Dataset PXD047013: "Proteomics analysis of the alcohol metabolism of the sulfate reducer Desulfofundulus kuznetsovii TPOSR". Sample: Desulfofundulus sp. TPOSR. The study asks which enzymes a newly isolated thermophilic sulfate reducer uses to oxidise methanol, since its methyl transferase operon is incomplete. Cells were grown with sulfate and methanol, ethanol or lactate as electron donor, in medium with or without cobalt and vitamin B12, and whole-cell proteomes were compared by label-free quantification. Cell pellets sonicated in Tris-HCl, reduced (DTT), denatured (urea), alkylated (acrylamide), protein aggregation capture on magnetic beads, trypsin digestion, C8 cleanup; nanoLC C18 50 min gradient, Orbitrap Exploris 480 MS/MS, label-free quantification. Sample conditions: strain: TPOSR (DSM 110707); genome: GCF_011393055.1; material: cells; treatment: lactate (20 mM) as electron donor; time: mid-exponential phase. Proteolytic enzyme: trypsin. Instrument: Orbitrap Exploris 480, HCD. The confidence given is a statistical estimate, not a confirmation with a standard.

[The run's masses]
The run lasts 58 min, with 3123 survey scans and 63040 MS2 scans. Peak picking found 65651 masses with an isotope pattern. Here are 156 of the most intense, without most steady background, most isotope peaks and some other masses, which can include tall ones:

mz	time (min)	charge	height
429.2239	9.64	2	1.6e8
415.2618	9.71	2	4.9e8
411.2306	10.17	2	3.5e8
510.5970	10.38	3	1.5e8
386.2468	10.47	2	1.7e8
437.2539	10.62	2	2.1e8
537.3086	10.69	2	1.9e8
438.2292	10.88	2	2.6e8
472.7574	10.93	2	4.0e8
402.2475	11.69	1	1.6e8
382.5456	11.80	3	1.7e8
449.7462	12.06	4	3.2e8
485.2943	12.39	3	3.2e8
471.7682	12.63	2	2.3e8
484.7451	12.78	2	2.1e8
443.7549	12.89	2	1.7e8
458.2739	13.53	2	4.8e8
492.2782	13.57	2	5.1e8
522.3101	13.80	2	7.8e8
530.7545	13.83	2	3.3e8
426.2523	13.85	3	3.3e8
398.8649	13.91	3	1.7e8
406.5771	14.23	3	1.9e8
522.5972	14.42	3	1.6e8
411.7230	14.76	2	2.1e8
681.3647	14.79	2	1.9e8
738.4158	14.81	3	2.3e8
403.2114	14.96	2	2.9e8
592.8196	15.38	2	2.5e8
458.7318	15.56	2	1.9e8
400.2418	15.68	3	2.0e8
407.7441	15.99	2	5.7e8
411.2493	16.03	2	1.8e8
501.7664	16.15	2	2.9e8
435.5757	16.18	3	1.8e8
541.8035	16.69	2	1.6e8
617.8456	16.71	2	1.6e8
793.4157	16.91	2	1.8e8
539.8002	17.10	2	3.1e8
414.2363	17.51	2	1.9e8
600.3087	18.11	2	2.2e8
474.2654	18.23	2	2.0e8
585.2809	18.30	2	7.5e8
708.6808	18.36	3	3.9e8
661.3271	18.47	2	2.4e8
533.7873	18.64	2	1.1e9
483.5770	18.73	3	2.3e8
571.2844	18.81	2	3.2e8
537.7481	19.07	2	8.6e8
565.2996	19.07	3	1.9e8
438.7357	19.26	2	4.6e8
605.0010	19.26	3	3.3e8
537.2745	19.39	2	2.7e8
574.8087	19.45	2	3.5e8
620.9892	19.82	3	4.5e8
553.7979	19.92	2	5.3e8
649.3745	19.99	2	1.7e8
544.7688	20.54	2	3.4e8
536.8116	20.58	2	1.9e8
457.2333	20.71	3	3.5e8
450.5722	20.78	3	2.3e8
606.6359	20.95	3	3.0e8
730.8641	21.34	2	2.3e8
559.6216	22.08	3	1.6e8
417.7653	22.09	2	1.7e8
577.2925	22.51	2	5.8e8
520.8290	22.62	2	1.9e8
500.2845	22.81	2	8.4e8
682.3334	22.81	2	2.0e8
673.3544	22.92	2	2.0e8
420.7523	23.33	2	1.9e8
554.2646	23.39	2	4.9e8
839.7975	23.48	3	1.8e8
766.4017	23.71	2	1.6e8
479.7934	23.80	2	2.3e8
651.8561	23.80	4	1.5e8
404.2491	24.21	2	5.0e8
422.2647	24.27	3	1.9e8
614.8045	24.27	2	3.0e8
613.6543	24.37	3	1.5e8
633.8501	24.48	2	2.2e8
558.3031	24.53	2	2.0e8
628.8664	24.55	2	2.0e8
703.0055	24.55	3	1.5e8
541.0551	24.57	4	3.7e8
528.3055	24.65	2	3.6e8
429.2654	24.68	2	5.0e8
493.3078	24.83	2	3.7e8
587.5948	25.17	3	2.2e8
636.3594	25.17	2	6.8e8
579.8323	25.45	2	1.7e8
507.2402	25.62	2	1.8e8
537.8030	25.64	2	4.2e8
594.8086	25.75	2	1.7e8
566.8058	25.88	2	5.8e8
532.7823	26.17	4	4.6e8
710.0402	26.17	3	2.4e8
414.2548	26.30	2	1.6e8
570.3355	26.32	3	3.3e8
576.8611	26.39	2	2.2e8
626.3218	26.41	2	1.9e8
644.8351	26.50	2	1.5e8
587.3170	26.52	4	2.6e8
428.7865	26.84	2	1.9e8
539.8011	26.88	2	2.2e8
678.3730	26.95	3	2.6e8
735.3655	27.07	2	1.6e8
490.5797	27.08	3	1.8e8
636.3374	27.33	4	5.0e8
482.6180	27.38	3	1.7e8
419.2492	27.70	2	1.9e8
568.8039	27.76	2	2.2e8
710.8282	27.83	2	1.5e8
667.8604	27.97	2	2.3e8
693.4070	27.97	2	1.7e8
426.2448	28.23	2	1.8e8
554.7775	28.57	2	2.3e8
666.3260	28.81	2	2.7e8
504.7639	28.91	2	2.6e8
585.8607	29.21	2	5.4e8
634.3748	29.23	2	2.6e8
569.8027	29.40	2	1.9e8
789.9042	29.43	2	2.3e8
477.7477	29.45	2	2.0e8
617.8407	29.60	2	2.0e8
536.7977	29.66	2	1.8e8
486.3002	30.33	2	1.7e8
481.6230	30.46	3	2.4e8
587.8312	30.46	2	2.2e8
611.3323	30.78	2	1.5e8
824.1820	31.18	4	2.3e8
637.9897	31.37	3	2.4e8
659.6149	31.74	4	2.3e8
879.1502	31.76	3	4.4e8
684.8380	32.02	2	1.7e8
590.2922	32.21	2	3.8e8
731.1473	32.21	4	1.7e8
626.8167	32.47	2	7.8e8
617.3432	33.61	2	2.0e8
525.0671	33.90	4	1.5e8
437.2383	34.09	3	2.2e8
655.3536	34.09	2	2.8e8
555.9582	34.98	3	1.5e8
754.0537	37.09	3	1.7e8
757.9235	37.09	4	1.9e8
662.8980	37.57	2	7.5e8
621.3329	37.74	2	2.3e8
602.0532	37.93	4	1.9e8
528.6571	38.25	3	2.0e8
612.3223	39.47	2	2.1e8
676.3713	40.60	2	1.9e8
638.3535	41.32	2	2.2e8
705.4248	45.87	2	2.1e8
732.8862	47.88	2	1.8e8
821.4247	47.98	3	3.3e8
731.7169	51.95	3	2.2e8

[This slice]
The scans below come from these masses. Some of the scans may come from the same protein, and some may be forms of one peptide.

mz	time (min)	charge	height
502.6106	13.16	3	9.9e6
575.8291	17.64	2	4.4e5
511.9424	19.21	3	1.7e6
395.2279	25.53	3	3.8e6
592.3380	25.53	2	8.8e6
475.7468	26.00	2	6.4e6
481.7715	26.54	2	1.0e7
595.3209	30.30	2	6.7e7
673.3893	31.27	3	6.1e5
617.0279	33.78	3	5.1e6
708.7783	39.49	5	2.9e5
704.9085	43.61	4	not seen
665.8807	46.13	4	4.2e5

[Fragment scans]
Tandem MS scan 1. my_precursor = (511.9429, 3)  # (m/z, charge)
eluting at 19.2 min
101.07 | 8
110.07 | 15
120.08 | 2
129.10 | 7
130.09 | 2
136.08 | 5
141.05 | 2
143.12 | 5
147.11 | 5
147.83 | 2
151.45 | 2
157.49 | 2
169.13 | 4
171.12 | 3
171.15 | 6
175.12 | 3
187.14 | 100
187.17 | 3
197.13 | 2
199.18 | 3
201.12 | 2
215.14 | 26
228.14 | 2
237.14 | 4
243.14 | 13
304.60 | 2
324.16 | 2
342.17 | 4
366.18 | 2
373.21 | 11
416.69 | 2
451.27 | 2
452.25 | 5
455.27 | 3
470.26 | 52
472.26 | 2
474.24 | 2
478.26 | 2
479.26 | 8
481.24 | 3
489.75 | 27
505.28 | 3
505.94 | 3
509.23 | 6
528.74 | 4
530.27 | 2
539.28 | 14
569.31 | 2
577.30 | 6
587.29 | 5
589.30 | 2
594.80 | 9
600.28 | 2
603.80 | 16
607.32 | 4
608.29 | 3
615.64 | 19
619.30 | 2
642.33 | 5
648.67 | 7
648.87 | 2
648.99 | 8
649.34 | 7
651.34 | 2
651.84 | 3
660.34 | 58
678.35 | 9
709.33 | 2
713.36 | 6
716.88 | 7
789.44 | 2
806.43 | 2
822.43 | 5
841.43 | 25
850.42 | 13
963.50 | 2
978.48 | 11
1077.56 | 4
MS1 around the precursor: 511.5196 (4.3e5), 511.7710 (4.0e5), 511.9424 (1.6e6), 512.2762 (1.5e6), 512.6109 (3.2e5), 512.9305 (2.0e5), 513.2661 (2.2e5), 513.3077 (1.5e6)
Possible peptides:
  TLLEVHYAHPPEK - 99%
Source protein: C-di-GMP-binding flagellar brake protein YcgR, contains PilZNR and PilZ domains (SAMN02745219_01566, A0A1M6FVL4, Desulfofundulus thermosubterraneus)
What each peak is: 110.07 = imm(H); 129.10 = y1-H2O; 130.09 = y1-NH3; 136.08 = imm(Y); 147.11 = y1; 187.14 = a2; 197.13 = b2-H2O; 215.14 = b2; 237.14 = VH internal; 243.14 = LE internal; 324.16 = PPE internal; 366.18 = EVH internal; 373.21 = y3; 452.25 = y4-H2O; 470.26 = y4; 479.26 = LEVH internal; 489.75 = y8^2; 505.94 = p-H2O^3; 509.23 = HYAH internal; 530.27 = y9-H2O^2; 539.28 = y9^2; 594.80 = y10-H2O^2; 603.80 = y10^2; 607.32 = y5; 651.34 = y11-H2O^2; 660.34 = y11^2; 678.35 = y6; 716.88 = y12^2; 841.43 = y7; 978.48 = y8; 1077.56 = y9

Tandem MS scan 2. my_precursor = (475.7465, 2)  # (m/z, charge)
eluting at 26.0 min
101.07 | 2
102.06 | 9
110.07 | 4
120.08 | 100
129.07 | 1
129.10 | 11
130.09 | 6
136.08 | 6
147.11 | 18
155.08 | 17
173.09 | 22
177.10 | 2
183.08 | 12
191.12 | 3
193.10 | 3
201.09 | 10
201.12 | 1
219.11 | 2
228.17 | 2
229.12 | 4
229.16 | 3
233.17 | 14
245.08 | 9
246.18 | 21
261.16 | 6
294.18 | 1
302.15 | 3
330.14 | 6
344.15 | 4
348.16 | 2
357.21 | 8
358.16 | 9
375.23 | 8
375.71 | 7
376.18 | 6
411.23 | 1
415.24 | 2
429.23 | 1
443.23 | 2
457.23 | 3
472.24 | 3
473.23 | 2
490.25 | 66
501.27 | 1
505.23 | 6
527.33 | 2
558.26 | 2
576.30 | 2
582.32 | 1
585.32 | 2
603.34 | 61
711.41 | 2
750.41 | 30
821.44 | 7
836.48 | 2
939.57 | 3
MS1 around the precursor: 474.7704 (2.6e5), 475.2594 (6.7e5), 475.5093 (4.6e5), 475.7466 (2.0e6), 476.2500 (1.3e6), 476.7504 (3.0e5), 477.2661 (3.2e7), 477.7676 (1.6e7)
Possible peptides:
  EAFLDEVK - 99%
Source protein: Polyribonucleotide nucleotidyltransferase (pnp, A0A1M6B5I4, Desulfofundulus thermosubterraneus)
What each peak is: 102.06 = a1; 120.08 = imm(F); 129.10 = y1-H2O; 130.09 = y1-NH3; 147.11 = y1; 173.09 = a2; 183.08 = b2-H2O; 191.12 = AF-CO internal; 201.09 = b2; 201.12 = LD-CO internal; 219.11 = AF internal; 228.17 = y2-H2O; 229.12 = LD internal; 229.16 = y2-NH3; 233.17 = FL-CO internal; 245.08 = DE internal; 246.18 = y2; 261.16 = FL internal; 330.14 = b3-H2O; 344.15 = DEV internal; 348.16 = b3; 357.21 = y3-H2O; 358.16 = LDE internal; 375.23 = y3; 375.71 = y6^2; 411.23 = y7^2; 443.23 = b4-H2O; 457.23 = LDEV internal; 472.24 = y4-H2O; 473.23 = y4-NH3; 490.25 = y4; 505.23 = FLDE internal; 558.26 = b5-H2O; 585.32 = y5-H2O; 603.34 = y5; 750.41 = y6; 821.44 = y7

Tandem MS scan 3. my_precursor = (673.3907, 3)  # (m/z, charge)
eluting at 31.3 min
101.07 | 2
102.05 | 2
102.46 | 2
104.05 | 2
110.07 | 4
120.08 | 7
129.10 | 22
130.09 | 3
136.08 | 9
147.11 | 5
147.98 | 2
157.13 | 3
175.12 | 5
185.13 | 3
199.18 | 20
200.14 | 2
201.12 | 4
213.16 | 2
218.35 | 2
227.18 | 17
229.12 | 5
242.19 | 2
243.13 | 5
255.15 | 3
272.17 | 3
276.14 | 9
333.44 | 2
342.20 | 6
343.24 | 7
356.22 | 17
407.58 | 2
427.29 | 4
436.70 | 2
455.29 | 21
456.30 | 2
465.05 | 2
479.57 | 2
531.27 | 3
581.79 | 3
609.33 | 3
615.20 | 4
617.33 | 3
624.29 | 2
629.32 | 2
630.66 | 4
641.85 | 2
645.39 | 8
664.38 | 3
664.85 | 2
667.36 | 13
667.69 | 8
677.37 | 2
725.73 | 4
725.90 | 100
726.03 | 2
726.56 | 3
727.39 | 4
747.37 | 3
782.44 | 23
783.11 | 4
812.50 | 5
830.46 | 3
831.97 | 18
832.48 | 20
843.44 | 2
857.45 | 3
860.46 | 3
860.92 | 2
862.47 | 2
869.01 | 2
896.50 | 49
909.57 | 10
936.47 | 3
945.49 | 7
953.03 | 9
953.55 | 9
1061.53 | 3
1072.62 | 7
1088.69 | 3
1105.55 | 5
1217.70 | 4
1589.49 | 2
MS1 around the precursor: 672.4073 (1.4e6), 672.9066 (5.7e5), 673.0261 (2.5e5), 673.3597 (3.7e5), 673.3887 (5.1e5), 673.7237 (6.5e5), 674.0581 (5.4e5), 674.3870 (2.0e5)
Possible peptides:
  ILEVIPAPRPELSPYAPR - 99%
Source protein: Polyribonucleotide nucleotidyltransferase (pnp, A0A1M6B5I4, Desulfofundulus thermosubterraneus)
What each peak is: 102.05 = imm(E); 136.08 = imm(Y); 175.12 = y1; 199.18 = a2; 201.12 = LS internal; 213.16 = VI internal; 227.18 = b2; 229.12 = EV internal; 243.13 = LE internal; 255.15 = y2-NH3; 272.17 = y2; 342.20 = LEV internal; 356.22 = b3; 427.29 = a4; 455.29 = b4; 641.85 = y11^2; 677.37 = y12^2; 725.90 = y13^2; 782.44 = y14^2; 831.97 = y15^2; 832.48 = y15^2 13C; 896.50 = y16^2; 953.03 = y17^2

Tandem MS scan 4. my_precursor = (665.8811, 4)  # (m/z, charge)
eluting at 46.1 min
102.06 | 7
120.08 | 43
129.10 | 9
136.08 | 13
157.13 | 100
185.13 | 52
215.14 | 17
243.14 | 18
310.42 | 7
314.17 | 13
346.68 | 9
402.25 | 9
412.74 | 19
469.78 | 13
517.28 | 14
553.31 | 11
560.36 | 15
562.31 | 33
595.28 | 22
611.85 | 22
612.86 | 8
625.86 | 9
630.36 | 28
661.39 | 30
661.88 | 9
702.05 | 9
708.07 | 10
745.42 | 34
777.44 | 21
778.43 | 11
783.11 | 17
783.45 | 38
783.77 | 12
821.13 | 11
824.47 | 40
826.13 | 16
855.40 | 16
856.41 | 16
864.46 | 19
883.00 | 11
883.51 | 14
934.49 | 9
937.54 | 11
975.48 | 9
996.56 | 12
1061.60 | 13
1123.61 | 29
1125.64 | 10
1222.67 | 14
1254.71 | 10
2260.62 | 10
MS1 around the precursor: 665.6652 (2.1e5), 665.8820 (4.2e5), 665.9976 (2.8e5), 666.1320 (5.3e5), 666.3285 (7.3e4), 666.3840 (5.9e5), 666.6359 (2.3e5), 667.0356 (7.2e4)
Possible peptides:
  ALEIIENITKDVVVGEIYTGKVTR - 99%
Source protein: Polyribonucleotide nucleotidyltransferase (pnp, A0A1M6B5I4, Desulfofundulus thermosubterraneus)
What each peak is: 102.06 = imm(E); 136.08 = imm(Y); 157.13 = a2; 185.13 = b2; 215.14 = IT internal; 243.14 = LE internal; 314.17 = b3; 412.74 = y7^2; 553.31 = y10-H2O^2; 560.36 = y5; 562.31 = y10^2; 611.85 = y11^2; 661.39 = y6; 745.42 = y20^3; 783.11 = y21^3; 783.45 = y21^3 13C; 824.47 = y7; 826.13 = y22^3; 883.00 = y16^2; 937.54 = y8; 996.56 = y18^2; 1123.61 = y10; 1125.64 = b10; 1222.67 = y11

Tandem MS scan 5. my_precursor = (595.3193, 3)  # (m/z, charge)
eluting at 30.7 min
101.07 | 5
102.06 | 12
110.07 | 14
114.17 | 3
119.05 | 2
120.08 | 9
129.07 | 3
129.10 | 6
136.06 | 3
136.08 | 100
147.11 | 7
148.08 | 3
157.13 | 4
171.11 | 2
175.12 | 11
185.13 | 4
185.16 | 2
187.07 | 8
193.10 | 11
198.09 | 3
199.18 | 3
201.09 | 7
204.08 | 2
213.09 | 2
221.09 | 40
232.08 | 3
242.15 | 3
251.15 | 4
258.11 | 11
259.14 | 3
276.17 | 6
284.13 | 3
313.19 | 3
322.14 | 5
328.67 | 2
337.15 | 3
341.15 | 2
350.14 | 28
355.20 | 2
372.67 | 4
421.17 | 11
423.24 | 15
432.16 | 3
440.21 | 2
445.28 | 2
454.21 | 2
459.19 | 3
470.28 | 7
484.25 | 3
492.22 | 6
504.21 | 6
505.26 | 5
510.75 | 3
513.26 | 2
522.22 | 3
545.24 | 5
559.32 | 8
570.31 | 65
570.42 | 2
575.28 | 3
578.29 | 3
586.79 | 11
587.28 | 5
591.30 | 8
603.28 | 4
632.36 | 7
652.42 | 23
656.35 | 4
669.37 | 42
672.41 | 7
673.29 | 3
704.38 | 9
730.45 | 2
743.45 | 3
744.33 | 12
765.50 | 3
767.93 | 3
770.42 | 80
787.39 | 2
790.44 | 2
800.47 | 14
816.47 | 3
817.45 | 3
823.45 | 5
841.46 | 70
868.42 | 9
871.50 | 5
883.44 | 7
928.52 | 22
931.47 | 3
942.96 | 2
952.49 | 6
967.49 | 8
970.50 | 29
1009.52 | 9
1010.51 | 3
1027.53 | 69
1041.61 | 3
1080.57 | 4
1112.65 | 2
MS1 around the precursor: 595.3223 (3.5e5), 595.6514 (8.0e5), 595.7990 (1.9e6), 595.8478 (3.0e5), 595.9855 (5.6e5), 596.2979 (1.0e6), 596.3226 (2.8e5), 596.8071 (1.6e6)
Possible peptides:
  AALREDPDVILVGEMR - 90%
Source protein: Twitching motility protein PilT (SAMN02745219_01719, A0A1M6GFU5, Desulfofundulus thermosubterraneus)
What each peak is: 102.06 = imm(E); 175.12 = y1; 328.67 = b6^2; 484.25 = b9^2; 492.22 = y4; 591.30 = y5; 704.38 = y6; 817.45 = y7; 868.42 = b8; 967.49 = b9; 1080.57 = b10

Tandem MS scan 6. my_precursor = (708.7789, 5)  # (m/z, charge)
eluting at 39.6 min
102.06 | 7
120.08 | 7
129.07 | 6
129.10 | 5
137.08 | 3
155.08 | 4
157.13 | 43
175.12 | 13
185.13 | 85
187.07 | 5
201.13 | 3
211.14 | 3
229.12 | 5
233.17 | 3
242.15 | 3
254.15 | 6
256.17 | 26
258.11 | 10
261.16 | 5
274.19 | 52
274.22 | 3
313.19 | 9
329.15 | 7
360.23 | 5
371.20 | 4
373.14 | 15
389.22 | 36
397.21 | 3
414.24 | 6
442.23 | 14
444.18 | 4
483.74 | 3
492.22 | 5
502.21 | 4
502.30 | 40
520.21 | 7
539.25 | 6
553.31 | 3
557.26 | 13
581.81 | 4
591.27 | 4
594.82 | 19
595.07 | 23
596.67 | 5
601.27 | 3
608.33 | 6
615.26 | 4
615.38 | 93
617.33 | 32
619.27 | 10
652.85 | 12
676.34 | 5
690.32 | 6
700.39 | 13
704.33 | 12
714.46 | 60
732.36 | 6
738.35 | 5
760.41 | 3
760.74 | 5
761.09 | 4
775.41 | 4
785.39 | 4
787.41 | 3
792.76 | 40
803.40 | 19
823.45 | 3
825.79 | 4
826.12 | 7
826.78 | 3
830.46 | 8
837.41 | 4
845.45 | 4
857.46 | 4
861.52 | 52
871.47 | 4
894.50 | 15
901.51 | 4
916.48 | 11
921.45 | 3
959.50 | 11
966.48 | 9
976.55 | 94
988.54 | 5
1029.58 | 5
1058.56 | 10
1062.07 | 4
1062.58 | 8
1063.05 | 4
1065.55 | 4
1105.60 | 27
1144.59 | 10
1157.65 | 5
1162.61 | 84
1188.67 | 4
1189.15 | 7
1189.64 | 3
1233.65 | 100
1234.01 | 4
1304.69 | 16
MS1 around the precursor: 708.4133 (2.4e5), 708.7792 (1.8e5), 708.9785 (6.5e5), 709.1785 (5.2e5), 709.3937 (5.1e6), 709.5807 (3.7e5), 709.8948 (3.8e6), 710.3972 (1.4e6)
Possible peptides:
  VTDFGAFVEVVPGVFGMPGKEGLVHISHLAHHR - 90%
Source protein: Polyribonucleotide nucleotidyltransferase (pnp, A0A1M6B5I4, Desulfofundulus thermosubterraneus)
What each peak is: 102.06 = imm(E); 120.08 = imm(F); 175.12 = y1; 201.13 = b2; 594.82 = y10-H2O^2; 596.67 = y16^3; 738.35 = b7; 760.41 = y21^3; 760.74 = y21^3 13C; 792.76 = y22^3; 825.79 = y23^3; 826.12 = y23^3 13C; 837.41 = b8; 857.46 = y7; 894.50 = y16^2; 966.48 = b9; 988.54 = y18^2; 1062.07 = y19^2; 1062.58 = y19^2 13C; 1065.55 = b10; 1188.67 = y10-H2O; 1189.64 = y10-NH3
Probably mixed in: LAAGEDFVLLDVR, charge 2, m/z 709.39; its peaks: 185.13 = b2; 256.17 = b3; 274.19 = y2; 313.19 = b4; 389.22 = y3; 502.30 = y4; 557.26 = b6; 615.38 = y5; 704.33 = b7; 714.46 = y6; 803.40 = b8; 861.52 = y7; 976.55 = y8; 1029.58 = b10; 1105.60 = y9; 1162.61 = y10; 1304.69 = y12

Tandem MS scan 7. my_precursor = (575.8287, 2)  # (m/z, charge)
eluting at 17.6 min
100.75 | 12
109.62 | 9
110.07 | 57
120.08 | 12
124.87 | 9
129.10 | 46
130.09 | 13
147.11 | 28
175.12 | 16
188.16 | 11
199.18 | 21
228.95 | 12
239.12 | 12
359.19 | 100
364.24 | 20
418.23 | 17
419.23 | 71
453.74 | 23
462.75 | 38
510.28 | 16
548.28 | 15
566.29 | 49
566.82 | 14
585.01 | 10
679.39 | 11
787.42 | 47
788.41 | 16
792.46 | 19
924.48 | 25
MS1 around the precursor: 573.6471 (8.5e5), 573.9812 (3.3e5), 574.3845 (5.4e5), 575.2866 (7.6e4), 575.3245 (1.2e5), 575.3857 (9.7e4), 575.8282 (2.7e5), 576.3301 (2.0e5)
Possible peptides:
  IIHTVIDPDK - 65%
  ILHTVIDPDK - 25%
Source protein: Polyribonucleotide nucleotidyltransferase (pnp, A0A1M6B5I4, Desulfofundulus thermosubterraneus)
What each peak is under the best match: 110.07 = imm(H); 129.10 = y1-H2O; 130.09 = y1-NH3; 147.11 = y1; 199.18 = a2; 239.12 = HT internal; 359.19 = y3; 364.24 = b3; 453.74 = y8-H2O^2; 462.75 = y8^2; 510.28 = y9-H2O^2; 566.82 = p-H2O^2; 787.42 = y7; 792.46 = b7; 924.48 = y8

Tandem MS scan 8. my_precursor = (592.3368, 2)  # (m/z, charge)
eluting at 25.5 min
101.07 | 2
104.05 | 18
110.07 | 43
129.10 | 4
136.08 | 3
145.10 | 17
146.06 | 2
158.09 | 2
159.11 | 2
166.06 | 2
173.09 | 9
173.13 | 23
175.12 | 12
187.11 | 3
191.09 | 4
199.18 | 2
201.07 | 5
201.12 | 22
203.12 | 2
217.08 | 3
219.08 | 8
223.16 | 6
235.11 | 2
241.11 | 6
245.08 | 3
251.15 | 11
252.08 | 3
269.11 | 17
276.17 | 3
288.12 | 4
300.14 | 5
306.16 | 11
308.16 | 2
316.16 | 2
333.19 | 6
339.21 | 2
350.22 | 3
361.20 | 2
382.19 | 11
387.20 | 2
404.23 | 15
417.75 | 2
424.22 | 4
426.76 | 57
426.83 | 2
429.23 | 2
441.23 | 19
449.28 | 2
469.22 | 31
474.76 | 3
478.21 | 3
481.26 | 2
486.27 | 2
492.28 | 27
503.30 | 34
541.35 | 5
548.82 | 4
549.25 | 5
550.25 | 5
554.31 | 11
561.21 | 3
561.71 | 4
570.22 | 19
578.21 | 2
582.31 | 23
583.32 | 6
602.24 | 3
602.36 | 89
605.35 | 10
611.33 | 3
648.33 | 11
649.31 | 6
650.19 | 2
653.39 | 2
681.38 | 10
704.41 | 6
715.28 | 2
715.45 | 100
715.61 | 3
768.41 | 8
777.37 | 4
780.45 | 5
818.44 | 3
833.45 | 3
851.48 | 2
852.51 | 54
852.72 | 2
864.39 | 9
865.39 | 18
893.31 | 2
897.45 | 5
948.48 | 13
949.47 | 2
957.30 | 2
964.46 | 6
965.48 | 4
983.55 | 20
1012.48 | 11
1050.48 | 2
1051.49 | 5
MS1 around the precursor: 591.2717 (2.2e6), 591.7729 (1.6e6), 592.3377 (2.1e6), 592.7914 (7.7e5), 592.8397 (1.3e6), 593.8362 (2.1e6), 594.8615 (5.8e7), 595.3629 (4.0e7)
Possible peptides:
  SLMHLVVAGTR - 99%
Source protein: Polyribonucleotide nucleotidyltransferase (pnp, A0A1M6B5I4, Desulfofundulus thermosubterraneus)
What each peak is: 104.05 = imm(M); 110.07 = imm(H); 158.09 = y1-NH3; 173.13 = a2; 175.12 = y1; 201.12 = b2; 223.16 = HL-CO internal; 241.11 = MH-CO internal; 251.15 = HL internal; 269.11 = MH internal; 276.17 = y2; 333.19 = y3; 350.22 = HLV internal; 382.19 = LMH internal; 387.20 = y4-NH3; 404.23 = y4; 417.75 = y8-H2O^2; 426.76 = y8^2; 441.23 = a4; 469.22 = b4; 481.26 = MHLV internal; 486.27 = y5-NH3; 492.28 = y9^2; 503.30 = y5; 548.82 = y10^2; 554.31 = a5; 582.31 = b5; 602.36 = y6; 681.38 = b6; 715.45 = y7; 780.45 = b7; 851.48 = b8; 852.51 = y8; 983.55 = y9

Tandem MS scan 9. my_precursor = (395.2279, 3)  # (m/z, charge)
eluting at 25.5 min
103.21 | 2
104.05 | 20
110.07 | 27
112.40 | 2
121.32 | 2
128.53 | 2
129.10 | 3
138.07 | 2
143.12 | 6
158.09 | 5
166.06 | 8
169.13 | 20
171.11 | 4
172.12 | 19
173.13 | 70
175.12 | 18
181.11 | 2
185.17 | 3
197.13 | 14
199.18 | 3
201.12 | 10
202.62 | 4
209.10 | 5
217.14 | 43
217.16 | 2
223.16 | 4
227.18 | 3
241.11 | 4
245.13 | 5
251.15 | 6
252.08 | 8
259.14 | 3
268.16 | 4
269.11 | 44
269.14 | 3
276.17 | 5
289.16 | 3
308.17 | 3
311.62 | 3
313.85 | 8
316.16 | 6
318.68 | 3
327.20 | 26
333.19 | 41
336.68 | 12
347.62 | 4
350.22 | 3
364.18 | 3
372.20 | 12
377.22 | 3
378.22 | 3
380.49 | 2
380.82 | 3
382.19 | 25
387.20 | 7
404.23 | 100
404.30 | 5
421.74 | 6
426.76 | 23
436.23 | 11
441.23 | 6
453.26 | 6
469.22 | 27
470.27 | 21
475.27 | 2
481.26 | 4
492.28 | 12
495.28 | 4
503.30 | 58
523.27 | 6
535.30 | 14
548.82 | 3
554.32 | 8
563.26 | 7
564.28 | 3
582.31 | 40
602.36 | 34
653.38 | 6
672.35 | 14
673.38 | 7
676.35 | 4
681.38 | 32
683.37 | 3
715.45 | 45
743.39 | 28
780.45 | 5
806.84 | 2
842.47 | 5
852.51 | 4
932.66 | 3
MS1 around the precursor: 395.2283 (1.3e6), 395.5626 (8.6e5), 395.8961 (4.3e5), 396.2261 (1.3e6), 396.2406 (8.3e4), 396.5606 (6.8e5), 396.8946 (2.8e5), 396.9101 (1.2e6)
The same neutral mass as scan 8, in a different charge state and at about the same time. Recurring here: that scan's y4, y5, y6, y7, y8, y8^2, y9^2 and y10^2.
Possible peptides:
  SLMHLVVAGTR - 99%
Source protein: Polyribonucleotide nucleotidyltransferase (pnp, A0A1M6B5I4, Desulfofundulus thermosubterraneus)
What each peak is: 104.05 = imm(M); 110.07 = imm(H); 143.12 = VA-CO internal; 158.09 = y1-NH3; 171.11 = VA internal; 173.13 = a2; 175.12 = y1; 201.12 = b2; 202.62 = y4^2; 217.14 = LM-CO internal; 223.16 = HL-CO internal; 241.11 = MH-CO internal; 245.13 = LM internal; 251.15 = HL internal; 259.14 = y2-NH3; 269.11 = MH internal; 276.17 = y2; 316.16 = y3-NH3; 333.19 = y3; 350.22 = HLV internal; 382.19 = LMH internal; 387.20 = y4-NH3; 404.23 = y4; 426.76 = y8^2; 441.23 = a4; 469.22 = b4; 481.26 = MHLV internal; 492.28 = y9^2; 503.30 = y5; 548.82 = y10^2; 554.32 = a5; 582.31 = b5; 602.36 = y6; 653.38 = a6; 681.38 = b6; 715.45 = y7; 780.45 = b7; 852.51 = y8

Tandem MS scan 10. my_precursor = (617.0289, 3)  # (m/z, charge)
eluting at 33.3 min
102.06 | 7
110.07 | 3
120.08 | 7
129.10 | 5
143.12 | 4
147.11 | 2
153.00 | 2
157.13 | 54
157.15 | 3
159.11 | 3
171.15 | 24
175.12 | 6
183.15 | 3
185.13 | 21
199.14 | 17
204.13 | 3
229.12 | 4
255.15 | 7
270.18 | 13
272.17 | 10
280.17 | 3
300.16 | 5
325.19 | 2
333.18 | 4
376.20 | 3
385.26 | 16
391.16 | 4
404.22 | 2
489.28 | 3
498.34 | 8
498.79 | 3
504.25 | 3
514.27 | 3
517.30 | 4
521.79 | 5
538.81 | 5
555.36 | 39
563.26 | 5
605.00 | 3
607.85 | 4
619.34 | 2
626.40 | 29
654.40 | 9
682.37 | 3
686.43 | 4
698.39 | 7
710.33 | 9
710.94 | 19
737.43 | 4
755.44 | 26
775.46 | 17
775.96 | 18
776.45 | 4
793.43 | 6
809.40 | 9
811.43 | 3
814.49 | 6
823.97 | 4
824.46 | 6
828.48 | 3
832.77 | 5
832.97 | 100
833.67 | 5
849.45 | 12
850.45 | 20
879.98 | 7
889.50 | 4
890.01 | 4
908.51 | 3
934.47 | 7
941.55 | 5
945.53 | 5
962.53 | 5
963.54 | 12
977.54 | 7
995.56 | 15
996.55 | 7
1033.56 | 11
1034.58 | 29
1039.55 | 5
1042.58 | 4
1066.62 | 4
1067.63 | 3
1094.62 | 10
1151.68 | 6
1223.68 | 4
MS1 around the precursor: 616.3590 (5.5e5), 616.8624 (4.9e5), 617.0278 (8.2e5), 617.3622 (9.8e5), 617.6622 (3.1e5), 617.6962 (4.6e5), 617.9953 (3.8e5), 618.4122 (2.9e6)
Possible peptides:
  ALN(+0.98)EIRPISVEAGILPR - 99%
Source protein: Polyribonucleotide nucleotidyltransferase (pnp, A0A1M6B5I4, Desulfofundulus thermosubterraneus)
What each peak is: 102.06 = imm(E); 157.13 = a2; 175.12 = y1; 185.13 = b2; 229.12 = LN(+0.98) internal; 255.15 = y2-NH3; 272.17 = y2; 300.16 = b3; 385.26 = y3; 489.28 = b9-H2O^2; 498.34 = y4; 538.81 = b10-H2O^2; 555.36 = y5; 626.40 = y6; 654.40 = y12^2; 698.39 = b6; 710.94 = y13^2; 737.43 = y7-H2O; 755.44 = y7; 775.46 = y14^2; 775.96 = y14^2 13C; 823.97 = y15-H2O^2; 824.46 = y15-NH3^2; 832.97 = y15^2; 889.50 = y16^2; 908.51 = b8; 941.55 = y9; 977.54 = b9-H2O; 995.56 = b9; 1094.62 = b10; 1151.68 = y11; 1223.68 = b11

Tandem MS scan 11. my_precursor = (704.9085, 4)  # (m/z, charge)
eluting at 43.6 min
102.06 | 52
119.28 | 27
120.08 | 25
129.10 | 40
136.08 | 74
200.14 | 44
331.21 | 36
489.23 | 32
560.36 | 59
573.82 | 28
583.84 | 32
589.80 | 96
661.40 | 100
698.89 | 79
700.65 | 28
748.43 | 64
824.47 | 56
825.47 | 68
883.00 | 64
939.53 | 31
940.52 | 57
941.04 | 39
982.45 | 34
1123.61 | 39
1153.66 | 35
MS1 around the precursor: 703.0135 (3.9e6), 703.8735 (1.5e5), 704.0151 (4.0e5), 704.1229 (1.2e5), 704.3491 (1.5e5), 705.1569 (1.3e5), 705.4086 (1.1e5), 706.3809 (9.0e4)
Compared with scan 4, this peptide measures about 156.11 Da heavier. Shared peaks include that scan's y5, y6, y7, y10 and y16^2.
Possible peptides:
  RALEIIENITKDVVVGEIYTGKVTR - 90%
Source protein: Polyribonucleotide nucleotidyltransferase (pnp, A0A1M6B5I4, Desulfofundulus thermosubterraneus)
What each peak is: 102.06 = imm(E); 136.08 = imm(Y); 331.21 = y6^2; 560.36 = y5; 661.40 = y6; 698.89 = b12^2; 700.65 = p-NH3^4; 748.43 = b13^2; 824.47 = y7; 825.47 = b7; 883.00 = y16^2; 939.53 = b8; 940.52 = b17^2; 1123.61 = y10; 1153.66 = b10

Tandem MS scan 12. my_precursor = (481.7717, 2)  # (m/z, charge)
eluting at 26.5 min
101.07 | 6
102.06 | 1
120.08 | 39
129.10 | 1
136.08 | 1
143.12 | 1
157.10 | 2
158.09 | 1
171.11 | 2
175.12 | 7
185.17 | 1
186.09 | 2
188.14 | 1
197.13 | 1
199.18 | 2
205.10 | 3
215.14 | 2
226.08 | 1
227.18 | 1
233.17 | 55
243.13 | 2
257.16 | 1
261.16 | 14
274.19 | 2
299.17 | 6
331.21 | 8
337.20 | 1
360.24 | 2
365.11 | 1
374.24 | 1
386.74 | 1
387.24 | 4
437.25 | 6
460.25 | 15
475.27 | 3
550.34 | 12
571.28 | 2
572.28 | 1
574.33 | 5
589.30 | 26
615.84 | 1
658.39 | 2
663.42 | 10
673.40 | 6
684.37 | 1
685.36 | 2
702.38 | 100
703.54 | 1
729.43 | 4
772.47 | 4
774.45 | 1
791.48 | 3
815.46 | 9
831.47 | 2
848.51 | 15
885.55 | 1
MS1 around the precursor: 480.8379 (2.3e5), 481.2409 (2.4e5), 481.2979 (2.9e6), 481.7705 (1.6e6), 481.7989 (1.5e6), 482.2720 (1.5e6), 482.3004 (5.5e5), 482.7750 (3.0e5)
Possible peptides:
  FILEEGVR - 99%
Source protein: Polyribonucleotide nucleotidyltransferase (pnp, A0A1M6B5I4, Desulfofundulus thermosubterraneus)
What each peak is: 102.06 = imm(E); 120.08 = imm(F); 129.10 = GV-CO internal; 157.10 = GV internal; 158.09 = y1-NH3; 175.12 = y1; 199.18 = IL-CO internal; 215.14 = LE-CO internal; 227.18 = IL internal; 233.17 = a2; 243.13 = LE internal; 257.16 = y2-NH3; 261.16 = b2; 274.19 = y2; 331.21 = y3; 374.24 = b3; 460.25 = y4; 571.28 = y5-H2O; 589.30 = y5; 684.37 = y6-H2O; 685.36 = y6-NH3; 702.38 = y6; 815.46 = y7
Probably mixed in: IGQILYVR, charge 2, m/z 481.30; its peaks: 171.11 = b2; 299.17 = b3; 437.25 = y3; 550.34 = y4; 663.42 = y5; 791.48 = y6; 848.51 = y7

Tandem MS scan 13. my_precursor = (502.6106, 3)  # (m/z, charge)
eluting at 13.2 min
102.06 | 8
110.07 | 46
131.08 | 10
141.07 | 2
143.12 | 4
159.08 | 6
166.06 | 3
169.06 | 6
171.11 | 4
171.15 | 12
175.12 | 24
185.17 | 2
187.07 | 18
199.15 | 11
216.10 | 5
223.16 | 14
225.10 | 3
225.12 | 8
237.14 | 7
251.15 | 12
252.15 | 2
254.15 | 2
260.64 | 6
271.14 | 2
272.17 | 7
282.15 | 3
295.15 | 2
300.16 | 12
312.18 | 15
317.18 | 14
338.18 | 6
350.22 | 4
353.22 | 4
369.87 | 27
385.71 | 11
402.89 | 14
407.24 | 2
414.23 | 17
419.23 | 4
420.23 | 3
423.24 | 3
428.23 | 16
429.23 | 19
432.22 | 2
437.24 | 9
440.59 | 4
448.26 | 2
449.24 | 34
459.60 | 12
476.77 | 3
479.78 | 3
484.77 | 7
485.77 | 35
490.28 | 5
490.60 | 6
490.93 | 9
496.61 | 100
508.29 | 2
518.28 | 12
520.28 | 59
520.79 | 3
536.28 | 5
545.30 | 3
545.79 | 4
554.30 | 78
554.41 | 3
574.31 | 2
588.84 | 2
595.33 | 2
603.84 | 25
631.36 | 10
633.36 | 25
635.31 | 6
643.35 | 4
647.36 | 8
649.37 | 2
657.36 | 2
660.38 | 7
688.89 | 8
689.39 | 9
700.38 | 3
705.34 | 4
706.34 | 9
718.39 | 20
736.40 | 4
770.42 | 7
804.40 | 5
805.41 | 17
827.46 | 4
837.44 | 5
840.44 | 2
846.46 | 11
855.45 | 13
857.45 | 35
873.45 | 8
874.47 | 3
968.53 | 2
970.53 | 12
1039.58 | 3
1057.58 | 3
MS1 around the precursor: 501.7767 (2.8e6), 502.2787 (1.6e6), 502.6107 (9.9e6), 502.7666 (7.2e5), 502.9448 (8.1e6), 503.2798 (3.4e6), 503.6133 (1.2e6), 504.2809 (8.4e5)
Possible peptides:
  EGLVHISHLAHHR - 99%
Source protein: Polyribonucleotide nucleotidyltransferase (pnp, A0A1M6B5I4, Desulfofundulus thermosubterraneus)
What each peak is: 102.06 = a1; 110.07 = imm(H); 143.12 = GL-CO internal; 159.08 = a2; 169.06 = b2-H2O; 171.11 = GL internal; 175.12 = y1; 187.07 = b2; 223.16 = HI-CO internal; 225.10 = SH internal; 225.12 = y3^2; 237.14 = VH internal; 251.15 = HI internal; 260.64 = y4^2; 282.15 = b3-H2O; 295.15 = y2-NH3; 300.16 = b3; 312.18 = y2; 317.18 = y5^2; 338.18 = HIS internal; 350.22 = LVH internal; 385.71 = y6^2; 402.89 = y10^3; 407.24 = GLVH internal; 420.23 = y7-H2O^2; 428.23 = b8-H2O^2; 429.23 = y7^2; 432.22 = y3-NH3; 437.24 = b8^2; 440.59 = y11^3; 449.24 = y3; 459.60 = y12^3; 476.77 = y8-H2O^2; 484.77 = b9-H2O^2; 485.77 = y8^2; 496.61 = p-H2O^3; 508.29 = a5; 518.28 = b5-H2O; 520.28 = y4; 536.28 = b5; 545.30 = y9-H2O^2; 545.79 = y9-NH3^2; 554.30 = y9^2; 595.33 = y10-NH3^2; 603.84 = y10^2; 631.36 = b6-H2O; 633.36 = y5; 649.37 = b6; 657.36 = b12-H2O^2; 660.38 = y11^2; 688.89 = y12^2; 689.39 = y12^2 13C; 718.39 = b7-H2O; 736.40 = b7; 770.42 = y6; 855.45 = b8-H2O; 857.45 = y7; 873.45 = b8; 968.53 = b9-H2O; 970.53 = y8; 1039.58 = b10-H2O; 1057.58 = b10

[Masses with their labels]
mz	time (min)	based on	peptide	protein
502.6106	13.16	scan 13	EGLVHISHLAHHR	pnp
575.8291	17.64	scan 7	IIHTVIDPDK (I or L uncertain)	pnp
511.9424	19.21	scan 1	TLLEVHYAHPPEK	C-di-GMP-binding flagellar brake protein YcgR, contains PilZNR and PilZ domains (A0A1M6FVL4)
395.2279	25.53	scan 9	SLMHLVVAGTR	pnp
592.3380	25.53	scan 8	SLMHLVVAGTR	pnp
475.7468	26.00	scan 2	EAFLDEVK	pnp
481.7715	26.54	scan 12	FILEEGVR	pnp
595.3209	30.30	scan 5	AALREDPDVILVGEMR	Twitching motility protein PilT (A0A1M6GFU5)
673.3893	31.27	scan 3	ILEVIPAPRPELSPYAPR	pnp
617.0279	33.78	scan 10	ALN(+0.98)EIRPISVEAGILPR	pnp
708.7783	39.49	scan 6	VTDFGAFVEVVPGVFGMPGKEGLVHISHLAHHR	pnp
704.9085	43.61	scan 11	RALEIIENITKDVVVGEIYTGKVTR	pnp
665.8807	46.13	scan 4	ALEIIENITKDVVVGEIYTGKVTR	pnp

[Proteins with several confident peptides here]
- Scans 2, 3, 4, 6, 7, 8, 9, 10, 11, 12 and 13: 10 peptides of Polyribonucleotide nucleotidyltransferase (pnp, A0A1M6B5I4, Desulfofundulus thermosubterraneus). These scans cover residues 175-185, 279-286, 319-326, 331-347, 548-575 and 618-675 of its 731 residues.